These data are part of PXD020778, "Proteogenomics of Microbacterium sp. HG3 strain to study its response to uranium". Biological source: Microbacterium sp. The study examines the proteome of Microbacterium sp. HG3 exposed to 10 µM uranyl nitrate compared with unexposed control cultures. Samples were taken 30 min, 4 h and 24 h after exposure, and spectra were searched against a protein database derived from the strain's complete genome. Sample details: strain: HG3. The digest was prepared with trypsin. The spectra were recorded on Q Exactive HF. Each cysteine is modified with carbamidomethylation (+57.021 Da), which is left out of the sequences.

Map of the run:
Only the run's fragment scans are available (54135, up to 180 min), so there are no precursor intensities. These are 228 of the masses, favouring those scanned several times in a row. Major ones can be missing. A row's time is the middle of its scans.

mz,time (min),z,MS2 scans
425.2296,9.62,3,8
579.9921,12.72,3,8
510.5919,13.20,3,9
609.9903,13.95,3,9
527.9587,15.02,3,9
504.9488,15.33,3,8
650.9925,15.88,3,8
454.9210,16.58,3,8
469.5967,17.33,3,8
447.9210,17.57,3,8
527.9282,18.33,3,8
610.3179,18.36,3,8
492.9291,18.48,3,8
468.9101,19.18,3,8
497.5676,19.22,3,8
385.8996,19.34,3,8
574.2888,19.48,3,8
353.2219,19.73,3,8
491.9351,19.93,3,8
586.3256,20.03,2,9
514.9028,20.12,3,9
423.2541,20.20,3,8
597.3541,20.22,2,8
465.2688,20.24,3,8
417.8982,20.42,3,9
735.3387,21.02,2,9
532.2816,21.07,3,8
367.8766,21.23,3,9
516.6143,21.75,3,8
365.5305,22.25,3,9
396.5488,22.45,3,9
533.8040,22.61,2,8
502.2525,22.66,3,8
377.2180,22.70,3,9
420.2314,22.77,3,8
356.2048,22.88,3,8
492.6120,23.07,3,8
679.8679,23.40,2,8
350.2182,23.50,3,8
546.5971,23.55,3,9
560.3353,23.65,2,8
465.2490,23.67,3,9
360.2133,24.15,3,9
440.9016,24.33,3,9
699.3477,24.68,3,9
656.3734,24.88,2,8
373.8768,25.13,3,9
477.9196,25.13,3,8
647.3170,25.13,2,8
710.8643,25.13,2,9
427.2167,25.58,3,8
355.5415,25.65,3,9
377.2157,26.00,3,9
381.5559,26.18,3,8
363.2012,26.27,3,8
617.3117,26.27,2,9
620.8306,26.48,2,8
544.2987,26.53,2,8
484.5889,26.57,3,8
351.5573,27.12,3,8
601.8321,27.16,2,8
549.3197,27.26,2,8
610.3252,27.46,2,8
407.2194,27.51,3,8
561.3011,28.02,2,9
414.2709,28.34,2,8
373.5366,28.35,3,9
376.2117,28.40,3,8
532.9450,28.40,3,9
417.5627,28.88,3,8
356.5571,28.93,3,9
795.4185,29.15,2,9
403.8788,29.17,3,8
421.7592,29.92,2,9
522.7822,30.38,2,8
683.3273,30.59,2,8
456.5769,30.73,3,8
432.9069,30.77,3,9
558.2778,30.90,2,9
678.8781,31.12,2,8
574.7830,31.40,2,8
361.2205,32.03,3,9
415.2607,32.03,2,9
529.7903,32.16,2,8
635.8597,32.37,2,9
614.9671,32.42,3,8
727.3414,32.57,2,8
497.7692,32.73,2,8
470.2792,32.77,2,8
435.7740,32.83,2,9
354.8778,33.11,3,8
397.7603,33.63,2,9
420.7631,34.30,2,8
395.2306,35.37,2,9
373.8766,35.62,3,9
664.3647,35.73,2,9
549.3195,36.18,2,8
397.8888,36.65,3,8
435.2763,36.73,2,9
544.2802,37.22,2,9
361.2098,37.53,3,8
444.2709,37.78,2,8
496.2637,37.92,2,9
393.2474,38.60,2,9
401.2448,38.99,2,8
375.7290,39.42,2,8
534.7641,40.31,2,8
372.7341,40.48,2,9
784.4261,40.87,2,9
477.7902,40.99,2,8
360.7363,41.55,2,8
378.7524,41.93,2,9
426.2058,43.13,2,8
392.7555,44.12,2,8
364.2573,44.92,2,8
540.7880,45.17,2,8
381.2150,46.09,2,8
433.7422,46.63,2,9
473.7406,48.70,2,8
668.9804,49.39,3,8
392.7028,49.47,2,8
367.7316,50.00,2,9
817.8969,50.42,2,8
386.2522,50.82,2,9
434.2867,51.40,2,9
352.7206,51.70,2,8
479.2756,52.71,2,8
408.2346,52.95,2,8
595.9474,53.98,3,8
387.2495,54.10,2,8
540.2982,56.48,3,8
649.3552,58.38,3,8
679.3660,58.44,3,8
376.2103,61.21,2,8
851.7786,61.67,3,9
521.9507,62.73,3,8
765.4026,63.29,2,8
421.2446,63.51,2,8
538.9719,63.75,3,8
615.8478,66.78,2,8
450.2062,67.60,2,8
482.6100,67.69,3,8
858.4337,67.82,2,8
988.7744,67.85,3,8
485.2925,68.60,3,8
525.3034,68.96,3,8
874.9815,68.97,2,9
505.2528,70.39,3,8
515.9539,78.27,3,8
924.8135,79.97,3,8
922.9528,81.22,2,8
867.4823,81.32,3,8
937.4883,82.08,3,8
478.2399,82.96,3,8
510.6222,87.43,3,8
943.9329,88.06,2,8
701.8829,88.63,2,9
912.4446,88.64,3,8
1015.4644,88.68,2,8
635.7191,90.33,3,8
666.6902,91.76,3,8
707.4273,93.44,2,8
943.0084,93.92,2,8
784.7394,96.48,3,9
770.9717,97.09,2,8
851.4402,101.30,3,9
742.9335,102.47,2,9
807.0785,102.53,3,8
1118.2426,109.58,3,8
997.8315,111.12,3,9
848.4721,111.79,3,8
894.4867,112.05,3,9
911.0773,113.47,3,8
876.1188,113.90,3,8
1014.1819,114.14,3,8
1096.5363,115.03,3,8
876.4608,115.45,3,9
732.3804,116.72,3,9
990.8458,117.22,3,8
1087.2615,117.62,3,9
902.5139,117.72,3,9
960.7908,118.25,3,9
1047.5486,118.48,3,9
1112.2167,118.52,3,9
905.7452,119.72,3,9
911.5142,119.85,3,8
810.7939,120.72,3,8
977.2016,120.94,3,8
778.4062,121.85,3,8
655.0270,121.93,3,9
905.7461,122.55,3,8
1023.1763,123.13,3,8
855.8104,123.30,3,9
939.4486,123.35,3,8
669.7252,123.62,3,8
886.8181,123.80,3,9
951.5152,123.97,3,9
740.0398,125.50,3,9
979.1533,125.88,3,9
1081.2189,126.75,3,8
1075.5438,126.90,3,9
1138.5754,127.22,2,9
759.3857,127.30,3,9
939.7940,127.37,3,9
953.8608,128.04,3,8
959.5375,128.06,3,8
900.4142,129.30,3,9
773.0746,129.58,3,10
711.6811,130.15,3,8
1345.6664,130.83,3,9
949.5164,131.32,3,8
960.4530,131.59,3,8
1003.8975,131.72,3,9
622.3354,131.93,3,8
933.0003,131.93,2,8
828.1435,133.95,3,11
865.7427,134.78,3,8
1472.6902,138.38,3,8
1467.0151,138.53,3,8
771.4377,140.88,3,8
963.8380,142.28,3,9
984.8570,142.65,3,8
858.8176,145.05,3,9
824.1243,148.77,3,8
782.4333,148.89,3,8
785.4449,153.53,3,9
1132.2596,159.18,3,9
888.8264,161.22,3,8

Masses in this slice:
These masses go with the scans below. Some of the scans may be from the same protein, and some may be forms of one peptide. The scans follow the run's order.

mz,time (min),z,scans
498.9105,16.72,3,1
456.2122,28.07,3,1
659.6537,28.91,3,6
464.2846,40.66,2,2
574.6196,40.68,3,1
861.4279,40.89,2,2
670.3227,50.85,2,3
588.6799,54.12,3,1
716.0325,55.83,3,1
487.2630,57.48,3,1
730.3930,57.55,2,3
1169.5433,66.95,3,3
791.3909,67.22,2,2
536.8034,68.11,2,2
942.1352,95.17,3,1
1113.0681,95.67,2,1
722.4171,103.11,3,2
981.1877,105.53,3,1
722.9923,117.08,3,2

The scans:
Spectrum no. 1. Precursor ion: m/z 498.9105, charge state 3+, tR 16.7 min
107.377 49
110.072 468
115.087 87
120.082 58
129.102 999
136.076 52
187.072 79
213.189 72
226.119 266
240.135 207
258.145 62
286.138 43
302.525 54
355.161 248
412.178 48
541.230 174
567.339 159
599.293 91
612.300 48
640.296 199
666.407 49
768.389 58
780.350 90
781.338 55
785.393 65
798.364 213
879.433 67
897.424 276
Annotation: 599.293 -> y4, 785.393 -> y6, 110.072 -> imm(H), 120.082 -> imm(F), 136.076 -> imm(Y)
Peptide: KM(ox)HEAPSVFNYR
Estimated probability: 60%
Lower-ranked matches: -
Protein: Type I methionyl aminopeptidase (map, A0ACD4B3R9, Microbacterium maritypicum), if the peptide is right

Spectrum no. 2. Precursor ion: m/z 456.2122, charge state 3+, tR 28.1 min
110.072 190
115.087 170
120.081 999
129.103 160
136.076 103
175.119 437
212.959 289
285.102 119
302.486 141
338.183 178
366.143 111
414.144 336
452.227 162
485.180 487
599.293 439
Annotation: 175.119 -> y1, 338.183 -> y2, 452.227 -> y3, 599.293 -> y4, 285.102 -> b2, 414.144 -> b3, 485.180 -> b4, 110.072 -> imm(H), 120.081 -> imm(F), 136.076 -> imm(Y)
Peptide: M(ox)HEAPSVFNYR
Estimated probability: 99%
Lower-ranked matches: -
Protein: Type I methionyl aminopeptidase (map, A0ACD4B3R9, Microbacterium maritypicum)

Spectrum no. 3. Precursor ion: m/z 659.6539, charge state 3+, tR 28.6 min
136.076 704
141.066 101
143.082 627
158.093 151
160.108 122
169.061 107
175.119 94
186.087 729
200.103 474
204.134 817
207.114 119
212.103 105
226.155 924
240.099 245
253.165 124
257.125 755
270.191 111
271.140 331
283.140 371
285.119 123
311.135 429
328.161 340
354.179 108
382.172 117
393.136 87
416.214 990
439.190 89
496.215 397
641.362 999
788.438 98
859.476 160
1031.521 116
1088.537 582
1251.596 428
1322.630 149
Annotation: 204.134 -> y2, 416.214 -> y4, 641.362 -> y6, 859.476 -> y8, 1031.521 -> y10, 1088.537 -> y11, 1251.596 -> y12, 1322.630 -> y13, 143.082 -> b2, 271.140 -> b3, 328.161 -> b4, 311.135 -> b4-NH3, 382.172 -> b5-NH3, 158.093 -> QG-CO internal, 186.087 -> QG internal, 200.103 -> AQ internal, 226.155 -> PK internal, 257.125 -> AQG internal, 136.076 -> imm(Y)
Peptide: AAQGAANAAYGGDAFPKPDGK
Estimated probability: 99%
Lower-ranked matches: -

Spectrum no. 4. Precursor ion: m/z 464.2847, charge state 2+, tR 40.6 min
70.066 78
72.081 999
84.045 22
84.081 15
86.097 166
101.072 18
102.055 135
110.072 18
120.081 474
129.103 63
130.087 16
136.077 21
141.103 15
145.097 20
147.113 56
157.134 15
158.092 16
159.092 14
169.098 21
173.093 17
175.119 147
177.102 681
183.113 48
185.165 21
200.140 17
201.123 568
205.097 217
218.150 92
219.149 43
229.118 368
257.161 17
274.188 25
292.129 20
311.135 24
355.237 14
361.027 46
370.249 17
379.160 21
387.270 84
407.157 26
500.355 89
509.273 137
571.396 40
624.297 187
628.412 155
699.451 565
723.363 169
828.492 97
Annotation: 175.119 -> y1, 274.188 -> y2, 387.270 -> y3, 500.355 -> y4, 571.396 -> y5, 628.412 -> y6, 699.451 -> y7, 828.492 -> y8, 229.118 -> b2, 158.092 -> y1-NH3, 257.161 -> y2-NH3, 370.249 -> y3-NH3, 201.123 -> a2, 72.081 -> imm(V), 84.045 -> imm(E-H2O), 86.097 -> imm(L/I), 102.055 -> imm(E)
Peptide: VEAGALLVR
Estimated probability: 99%
Lower-ranked matches: -

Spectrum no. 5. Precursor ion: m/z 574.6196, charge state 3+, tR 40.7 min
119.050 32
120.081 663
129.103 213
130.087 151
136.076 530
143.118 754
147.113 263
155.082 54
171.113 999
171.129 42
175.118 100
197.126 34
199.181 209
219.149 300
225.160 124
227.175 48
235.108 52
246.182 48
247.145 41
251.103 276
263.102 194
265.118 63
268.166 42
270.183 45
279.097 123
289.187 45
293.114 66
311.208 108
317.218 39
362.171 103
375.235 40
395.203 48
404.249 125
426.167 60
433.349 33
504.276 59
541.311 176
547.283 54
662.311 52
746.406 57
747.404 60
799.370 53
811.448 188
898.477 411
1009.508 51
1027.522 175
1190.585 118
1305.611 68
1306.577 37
Annotation: 147.113 -> y1, 246.182 -> y2, 317.218 -> y3, 404.249 -> y4, 541.311 -> y5, 811.448 -> y8, 898.477 -> y9, 1027.522 -> y10, 1190.585 -> y11, 1305.611 -> y12, 171.113 -> b2, 270.183 -> b3, 129.103 -> y1-H2O, 130.087 -> y1-NH3, 1009.508 -> y10-H2O, 143.118 -> a2, 219.149 -> VF-CO internal, 235.108 -> FD-CO internal, 247.145 -> VF internal, 251.103 -> DY-CO internal, 263.102 -> FD internal, 265.118 -> YE-CO internal, 279.097 -> DY internal, 293.114 -> YE internal, 362.171 -> VFD internal, 395.203 -> VHSA internal, 426.167 -> FDY internal, 120.081 -> imm(F), 136.076 -> imm(Y)
Peptide: VAVFDYESGNVHSAVK
Estimated probability: 99%
Lower-ranked matches: -

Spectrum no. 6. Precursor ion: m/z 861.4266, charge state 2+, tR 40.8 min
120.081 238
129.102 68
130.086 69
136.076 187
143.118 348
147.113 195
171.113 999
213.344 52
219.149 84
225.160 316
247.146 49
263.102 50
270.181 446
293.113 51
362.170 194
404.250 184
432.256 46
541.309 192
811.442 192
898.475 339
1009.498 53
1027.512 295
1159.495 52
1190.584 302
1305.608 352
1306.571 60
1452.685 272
Same neutral mass as scan 5, in a different charge state and at about the same time. The peaks in common include that scan's y1, y4, y5, y8, y9, y10, y11 and y12.
Annotation: 147.113 -> y1, 404.250 -> y4, 541.309 -> y5, 811.442 -> y8, 898.475 -> y9, 1027.512 -> y10, 1190.584 -> y11, 1305.608 -> y12, 1452.685 -> y13, 171.113 -> b2, 270.181 -> b3, 129.102 -> y1-H2O, 130.086 -> y1-NH3, 1009.498 -> y10-H2O, 143.118 -> a2, 219.149 -> VF-CO internal, 247.146 -> VF internal, 263.102 -> FD internal, 293.113 -> YE internal, 362.170 -> VFD internal, 120.081 -> imm(F), 136.076 -> imm(Y)
Peptide: VAVFDYESGNVHSAVK
Estimated probability: 99%
Lower-ranked matches: -

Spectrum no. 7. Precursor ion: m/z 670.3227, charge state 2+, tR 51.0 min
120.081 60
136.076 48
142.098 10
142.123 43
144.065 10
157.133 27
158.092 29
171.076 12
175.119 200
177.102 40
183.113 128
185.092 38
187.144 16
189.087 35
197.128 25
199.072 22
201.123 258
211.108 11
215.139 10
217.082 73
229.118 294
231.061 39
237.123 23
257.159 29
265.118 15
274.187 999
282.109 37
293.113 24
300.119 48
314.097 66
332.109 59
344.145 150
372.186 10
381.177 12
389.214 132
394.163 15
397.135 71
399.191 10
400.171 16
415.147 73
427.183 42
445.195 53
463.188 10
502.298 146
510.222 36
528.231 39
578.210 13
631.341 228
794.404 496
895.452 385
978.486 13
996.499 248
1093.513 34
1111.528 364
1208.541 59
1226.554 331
Annotation: 175.119 -> y1, 274.187 -> y2, 389.214 -> y3, 502.298 -> y4, 631.341 -> y5, 794.404 -> y6, 895.452 -> y7, 996.499 -> y8, 1111.528 -> y9, 1226.554 -> y10, 229.118 -> b2, 344.145 -> b3, 445.195 -> b4, 158.092 -> y1-NH3, 257.159 -> y2-NH3, 372.186 -> y3-NH3, 978.486 -> y8-H2O, 1093.513 -> y9-H2O, 1208.541 -> y10-H2O, 211.108 -> b2-H2O, 427.183 -> b4-H2O, 528.231 -> b5-H2O, 201.123 -> a2, 189.087 -> DT-CO internal, 199.072 -> DT-H2O internal, 217.082 -> DT internal, 231.061 -> DD internal, 237.123 -> TY-CO internal, 265.118 -> TY internal, 293.113 -> YE internal, 314.097 -> DDT-H2O internal, 332.109 -> DDT internal, 394.163 -> TYE internal, 136.076 -> imm(Y)
Peptide: IDDTTYEIDVR
Estimated probability: 99%
Lower-ranked matches: -

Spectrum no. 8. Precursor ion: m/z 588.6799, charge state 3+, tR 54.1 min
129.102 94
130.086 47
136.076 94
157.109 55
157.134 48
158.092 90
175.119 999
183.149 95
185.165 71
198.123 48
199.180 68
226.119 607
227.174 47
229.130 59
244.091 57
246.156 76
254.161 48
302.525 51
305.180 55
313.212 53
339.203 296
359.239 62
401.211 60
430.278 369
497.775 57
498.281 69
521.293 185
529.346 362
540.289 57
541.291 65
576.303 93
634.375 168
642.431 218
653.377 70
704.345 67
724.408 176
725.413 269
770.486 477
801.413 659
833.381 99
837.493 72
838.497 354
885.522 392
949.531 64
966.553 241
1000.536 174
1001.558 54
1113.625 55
Annotation: 175.119 -> y1, 246.156 -> y2, 359.239 -> y3, 430.278 -> y4, 529.346 -> y5, 642.431 -> y6, 770.486 -> y7, 885.522 -> y8, 1000.536 -> y9, 1113.625 -> y10, 313.212 -> b2, 157.109 -> b2++, 497.775 -> b8++, 158.092 -> y1-NH3, 229.130 -> y2-NH3, 521.293 -> b4-NH3, 634.375 -> b5-NH3, 198.123 -> PQ-CO internal, 199.180 -> LL-CO internal, 226.119 -> PQ internal, 227.174 -> LL internal, 244.091 -> DQ internal, 254.161 -> RP internal, 339.203 -> PQL internal, 498.281 -> b8++ M+1
Peptide: RRPQLLDDQLVALAR
Estimated probability: 99%
Lower-ranked matches: -

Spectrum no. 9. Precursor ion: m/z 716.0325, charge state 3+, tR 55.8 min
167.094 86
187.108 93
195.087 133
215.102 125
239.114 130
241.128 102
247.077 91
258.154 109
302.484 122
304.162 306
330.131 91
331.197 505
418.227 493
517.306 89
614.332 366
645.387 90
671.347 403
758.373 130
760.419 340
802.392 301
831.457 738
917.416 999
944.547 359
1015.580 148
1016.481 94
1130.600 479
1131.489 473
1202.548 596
Annotation: 331.197 -> y3, 418.227 -> y4, 517.306 -> y5, 645.387 -> y6, 760.419 -> y7, 831.457 -> y8, 944.547 -> y9, 1015.580 -> y10, 1130.600 -> y11, 258.154 -> b2, 614.332 -> b5, 671.347 -> b6, 802.392 -> b7, 917.416 -> b8, 1016.481 -> b9, 1131.489 -> b10, 1202.548 -> b11, 758.373 -> y15-NH3++, 241.128 -> b2-NH3, 187.108 -> VS internal, 215.102 -> DV internal, 247.077 -> MD internal, 330.131 -> DVD internal
Peptide: TRQDLGMDVDALADKVSPSK
Estimated probability: 99%
Lower-ranked matches: -

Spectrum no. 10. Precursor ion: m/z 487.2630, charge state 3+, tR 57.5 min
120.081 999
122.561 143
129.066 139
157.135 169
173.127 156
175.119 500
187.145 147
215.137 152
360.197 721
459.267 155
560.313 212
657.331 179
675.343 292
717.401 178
Annotation: 175.119 -> y1, 360.197 -> y3, 459.267 -> y4, 560.313 -> y5, 675.343 -> y6, 129.066 -> b2, 657.331 -> y6-H2O, 187.145 -> TL-CO internal, 215.137 -> TL internal
Peptide: AGVTTLELDTVANR
Estimated probability: 90%
Lower-ranked matches: -
Protein: Type I methionyl aminopeptidase (map, A0ACD4B3R9, Microbacterium maritypicum)

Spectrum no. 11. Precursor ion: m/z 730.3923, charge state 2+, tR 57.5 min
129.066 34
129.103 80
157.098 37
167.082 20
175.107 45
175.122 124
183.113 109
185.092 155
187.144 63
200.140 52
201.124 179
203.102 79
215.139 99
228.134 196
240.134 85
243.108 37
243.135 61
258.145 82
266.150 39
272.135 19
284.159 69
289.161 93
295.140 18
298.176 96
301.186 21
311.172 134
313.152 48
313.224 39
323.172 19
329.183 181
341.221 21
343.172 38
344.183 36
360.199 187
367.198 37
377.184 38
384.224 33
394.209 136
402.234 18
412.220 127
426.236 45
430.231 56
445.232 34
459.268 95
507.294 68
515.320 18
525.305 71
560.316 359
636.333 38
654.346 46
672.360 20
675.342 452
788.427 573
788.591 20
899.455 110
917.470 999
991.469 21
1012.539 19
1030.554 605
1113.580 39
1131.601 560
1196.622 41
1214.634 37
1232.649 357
The same neutral mass as scan 10, in a different charge state and at about the same time. The peaks in common include that scan's b2, y1, y3, y4, y5 and y6.
Annotation: 175.122 -> y1, 289.161 -> y2, 360.199 -> y3, 459.268 -> y4, 560.316 -> y5, 675.342 -> y6, 788.427 -> y7, 917.470 -> y8, 1030.554 -> y9, 1131.601 -> y10, 1232.649 -> y11, 129.066 -> b2, 228.134 -> b3, 329.183 -> b4, 430.231 -> b5, 672.360 -> b7, 272.135 -> y2-NH3, 343.172 -> y3-NH3, 899.455 -> y8-H2O, 1012.539 -> y9-H2O, 1214.634 -> y11-H2O, 311.172 -> b4-H2O, 412.220 -> b5-H2O, 525.305 -> b6-H2O, 654.346 -> b7-H2O, 200.140 -> a3, 301.186 -> a4, 402.234 -> a5, 129.103 -> GV-CO internal, 157.098 -> GV internal, 175.107 -> TT-CO internal, 183.113 -> VT-H2O internal, 185.092 -> TT-H2O internal, 187.144 -> TL-CO internal, 201.124 -> VT internal, 203.102 -> TT internal, 215.139 -> TL internal, 240.134 -> GVT-H2O internal, 243.135 -> LE internal, 258.145 -> GVT internal, 344.183 -> TLE internal, 445.232 -> TTLE internal
Peptide: AGVTTLELDTVANR
Estimated probability: 99%
Lower-ranked matches: -
Protein: Type I methionyl aminopeptidase (map, A0ACD4B3R9, Microbacterium maritypicum)

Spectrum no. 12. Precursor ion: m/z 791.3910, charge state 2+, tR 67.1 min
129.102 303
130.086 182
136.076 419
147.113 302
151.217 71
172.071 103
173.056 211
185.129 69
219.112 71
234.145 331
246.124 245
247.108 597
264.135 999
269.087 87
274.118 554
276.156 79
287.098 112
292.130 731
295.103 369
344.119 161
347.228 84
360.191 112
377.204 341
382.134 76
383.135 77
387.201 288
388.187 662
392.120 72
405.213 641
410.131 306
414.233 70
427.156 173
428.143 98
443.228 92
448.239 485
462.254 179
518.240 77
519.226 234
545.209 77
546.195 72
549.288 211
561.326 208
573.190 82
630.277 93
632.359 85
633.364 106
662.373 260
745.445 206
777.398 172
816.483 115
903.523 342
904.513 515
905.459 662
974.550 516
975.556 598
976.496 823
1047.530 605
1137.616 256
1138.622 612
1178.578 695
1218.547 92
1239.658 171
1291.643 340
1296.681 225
Annotation: 147.113 -> y1, 276.156 -> y2, 377.204 -> y3, 448.239 -> y4, 561.326 -> y5, 632.359 -> y6, 745.445 -> y7, 816.483 -> y8, 903.523 -> y9, 974.550 -> y10, 1137.616 -> y11, 173.056 -> b2, 287.098 -> b3, 344.119 -> b4, 129.102 -> y1-H2O, 130.086 -> y1-NH3, 269.087 -> b3-H2O, 427.156 -> b5-H2O, 428.143 -> b5-NH3, 136.076 -> imm(Y), 975.556 -> y10 M+1
Peptide: DGNGTYASALAIATEK
Estimated probability: 99%
Lower-ranked matches: -

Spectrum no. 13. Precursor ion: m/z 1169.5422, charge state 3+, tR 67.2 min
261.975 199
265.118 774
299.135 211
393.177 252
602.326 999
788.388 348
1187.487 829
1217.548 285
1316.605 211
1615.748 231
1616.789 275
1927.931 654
Annotation: 602.326 -> y5, 788.388 -> y7, 1217.548 -> y10, 1316.605 -> y11, 1615.748 -> y14, 1927.931 -> y17, 265.118 -> b2, 393.177 -> b3, 299.135 -> PNS internal
Peptide: TYQPNSYGAAGGPEADPSKGIEVNWEADGEIQR
Estimated probability: 90%
Lower-ranked matches: -

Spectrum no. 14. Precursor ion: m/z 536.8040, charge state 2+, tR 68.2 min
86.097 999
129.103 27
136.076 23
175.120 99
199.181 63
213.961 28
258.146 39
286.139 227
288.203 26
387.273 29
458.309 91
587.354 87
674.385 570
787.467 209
Annotation: 175.120 -> y1, 288.203 -> y2, 387.273 -> y3, 458.309 -> y4, 587.354 -> y5, 674.385 -> y6, 787.467 -> y7, 286.139 -> b3, 258.146 -> a3, 86.097 -> imm(L/I)
Peptide: GDLLSEAVLR
Estimated probability: 99%
Lower-ranked matches: -

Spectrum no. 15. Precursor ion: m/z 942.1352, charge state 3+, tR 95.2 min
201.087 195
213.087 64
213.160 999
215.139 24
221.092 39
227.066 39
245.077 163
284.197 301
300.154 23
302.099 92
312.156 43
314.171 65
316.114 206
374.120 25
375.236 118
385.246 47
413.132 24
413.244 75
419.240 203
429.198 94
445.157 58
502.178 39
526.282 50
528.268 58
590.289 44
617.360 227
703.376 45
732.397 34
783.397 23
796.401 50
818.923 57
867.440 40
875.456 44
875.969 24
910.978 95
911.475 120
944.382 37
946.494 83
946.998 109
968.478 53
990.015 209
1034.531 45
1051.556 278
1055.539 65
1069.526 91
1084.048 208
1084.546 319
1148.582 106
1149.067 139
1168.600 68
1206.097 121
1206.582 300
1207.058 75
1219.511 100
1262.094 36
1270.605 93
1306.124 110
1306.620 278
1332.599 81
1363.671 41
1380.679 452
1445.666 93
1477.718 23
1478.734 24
Annotation: 375.236 -> y3, 617.360 -> y5, 732.397 -> y6, 1051.556 -> y8, 526.282 -> y8++, 783.397 -> y14++, 818.923 -> y15++, 875.456 -> y16++, 910.978 -> y17++, 946.494 -> y18++, 990.015 -> y19++, 1055.539 -> y20++, 1084.048 -> y21++, 1148.582 -> y22++, 1206.097 -> y23++, 1270.605 -> y24++, 1306.124 -> y25++, 213.160 -> b2, 284.197 -> b3, 413.244 -> b4, 528.268 -> b5, 1034.531 -> y8-NH3, 1206.582 -> y10-NH3, 1477.718 -> y13-NH3, 1262.094 -> y24-NH3++, 385.246 -> a4, 201.087 -> AE internal, 227.066 -> ED-H2O internal, 245.077 -> ED internal, 302.099 -> DEG internal, 314.171 -> LAE internal, 316.114 -> AED internal, 374.120 -> EDE internal, 429.198 -> LAED internal, 445.157 -> AEDE internal, 911.475 -> y17++ M+1, 946.998 -> y18++ M+1, 1084.546 -> y21++ M+1, 1306.620 -> y25++ M+1
Peptide: VLAEDEGMSAALAATAVGDYRDLETVR picked at isotope +1
Estimated probability: 90%
Lower-ranked matches: -
Probably co-isolated: GFASIHESDM(ox)QLIPDVTTAYVDPFR (3+, m/z 942.45): 419.240 -> y3, 796.401 -> y6, 867.440 -> y7, 1168.600 -> y10, 1219.511 -> b11, 1332.599 -> b12, 1380.679 -> y12

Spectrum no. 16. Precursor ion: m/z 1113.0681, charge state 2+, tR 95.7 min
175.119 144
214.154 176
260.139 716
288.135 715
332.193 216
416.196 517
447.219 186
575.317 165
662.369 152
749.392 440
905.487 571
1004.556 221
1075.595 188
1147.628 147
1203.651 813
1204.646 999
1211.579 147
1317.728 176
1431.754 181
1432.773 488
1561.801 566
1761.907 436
Annotation: 175.119 -> y1, 662.369 -> y6, 749.392 -> y7, 905.487 -> y9, 1004.556 -> y10, 1075.595 -> y11, 1203.651 -> y13, 1431.754 -> y15, 1204.646 -> y13 M+1
Peptide: GYSGVSLEDIGAAVGVSGPAVYR picked at isotope +1
Estimated probability: 90%
Lower-ranked matches: -
Protein: TetR/AcrR family transcriptional regulator (PWF71_08545, A0AAJ5VEG4, Microbacterium maritypicum)

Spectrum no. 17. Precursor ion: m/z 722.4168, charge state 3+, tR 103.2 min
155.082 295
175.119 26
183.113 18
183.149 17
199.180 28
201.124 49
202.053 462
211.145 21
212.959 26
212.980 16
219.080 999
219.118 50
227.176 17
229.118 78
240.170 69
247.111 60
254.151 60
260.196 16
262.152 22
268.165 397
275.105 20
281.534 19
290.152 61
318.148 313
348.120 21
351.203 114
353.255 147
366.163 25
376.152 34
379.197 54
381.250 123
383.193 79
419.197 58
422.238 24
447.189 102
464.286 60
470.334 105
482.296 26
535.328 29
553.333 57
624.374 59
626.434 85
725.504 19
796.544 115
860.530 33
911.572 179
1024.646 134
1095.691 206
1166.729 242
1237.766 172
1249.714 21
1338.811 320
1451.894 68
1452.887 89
Annotation: 260.196 -> y2, 470.334 -> y4, 626.434 -> y5, 725.504 -> y6, 796.544 -> y7, 911.572 -> y8, 1024.646 -> y9, 1095.691 -> y10, 1166.729 -> y11, 1237.766 -> y12, 1338.811 -> y13, 1451.894 -> y14, 219.080 -> b2, 318.148 -> b3, 447.189 -> b4, 155.082 -> b2-CH4SO, 254.151 -> b3-CH4SO, 383.193 -> b4-CH4SO, 290.152 -> a3, 419.197 -> a4, 183.149 -> PL-CO internal, 199.180 -> LI-CO internal, 201.124 -> VE-CO internal, 211.145 -> PL internal, 219.118 -> M(ox)V-CO internal, 227.176 -> LI internal, 229.118 -> VE internal, 247.111 -> M(ox)V internal, 268.165 -> PGL internal, 376.152 -> M(ox)VE internal, 381.250 -> PGLI internal, 482.296 -> PGLIT internal, 553.333 -> PGLITA internal, 1452.887 -> y14 M+1
Peptide: AM(ox)VEPGLITAAALDAVRPLIK
Estimated probability: 99%
Lower-ranked matches: -
Protein: Type I methionyl aminopeptidase (map, A0ACD4B3R9, Microbacterium maritypicum)

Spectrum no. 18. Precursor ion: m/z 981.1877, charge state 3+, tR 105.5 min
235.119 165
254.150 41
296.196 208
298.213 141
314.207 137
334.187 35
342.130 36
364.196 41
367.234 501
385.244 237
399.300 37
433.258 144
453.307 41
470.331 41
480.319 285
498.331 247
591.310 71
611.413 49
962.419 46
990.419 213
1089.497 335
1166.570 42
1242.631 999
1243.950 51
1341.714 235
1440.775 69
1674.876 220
Annotation: 591.310 -> y5, 1242.631 -> y12, 1341.714 -> y13, 1440.775 -> y14, 1674.876 -> y16, 298.213 -> b3, 385.244 -> b4, 498.331 -> b5, 611.413 -> b6, 367.234 -> b4-H2O, 480.319 -> b5-H2O, 470.331 -> a5, 235.119 -> PH internal, 296.196 -> VVP internal, 314.207 -> ILS internal, 334.187 -> PHV internal, 342.130 -> PED internal, 433.258 -> PHVV internal
Peptide: AILSLLPEDEWPHVVPPTLAGDVESTR
Estimated probability: 90%
Lower-ranked matches: -

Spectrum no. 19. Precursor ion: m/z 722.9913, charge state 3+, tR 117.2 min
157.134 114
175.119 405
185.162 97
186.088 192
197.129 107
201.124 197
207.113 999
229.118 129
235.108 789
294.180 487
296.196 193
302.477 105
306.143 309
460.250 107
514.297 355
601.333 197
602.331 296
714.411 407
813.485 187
Annotation: no assignments
Peptide: unidentified

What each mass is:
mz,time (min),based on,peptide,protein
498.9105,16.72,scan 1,KM(ox)HEAPSVFNYR (uncertain),"map, if the peptide is right"
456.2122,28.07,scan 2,M(ox)HEAPSVFNYR,map
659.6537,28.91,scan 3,AAQGAANAAYGGDAFPKPDGK,-
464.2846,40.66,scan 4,VEAGALLVR,-
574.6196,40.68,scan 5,VAVFDYESGNVHSAVK,-
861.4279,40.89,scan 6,VAVFDYESGNVHSAVK,-
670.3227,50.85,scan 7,IDDTTYEIDVR,-
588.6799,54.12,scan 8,RRPQLLDDQLVALAR,-
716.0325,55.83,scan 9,TRQDLGMDVDALADKVSPSK,-
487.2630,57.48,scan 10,AGVTTLELDTVANR,map
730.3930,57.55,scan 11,AGVTTLELDTVANR,map
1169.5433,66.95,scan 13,TYQPNSYGAAGGPEADPSKGIEVNWEADGEIQR,-
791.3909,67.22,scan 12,DGNGTYASALAIATEK,-
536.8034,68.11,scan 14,GDLLSEAVLR,-
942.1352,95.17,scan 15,VLAEDEGMSAALAATAVGDYRDLETVR picked at isotope +1,-
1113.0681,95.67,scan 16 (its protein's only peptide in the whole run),GYSGVSLEDIGAAVGVSGPAVYR picked at isotope +1,TetR/AcrR family transcriptional regulator (A0AAJ5VEG4) (rests on one peptide)
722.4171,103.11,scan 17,AM(ox)VEPGLITAAALDAVRPLIK,map
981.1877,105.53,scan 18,AILSLLPEDEWPHVVPPTLAGDVESTR,-
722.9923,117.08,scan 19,unassigned,-

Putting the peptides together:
- Scans 2, 10, 11 and 17: 3 peptides of Type I methionyl aminopeptidase (map, A0ACD4B3R9, Microbacterium maritypicum). These scans cover residues 15-49 and 190-200 of its 283 residues. Scan 1 may belong here too.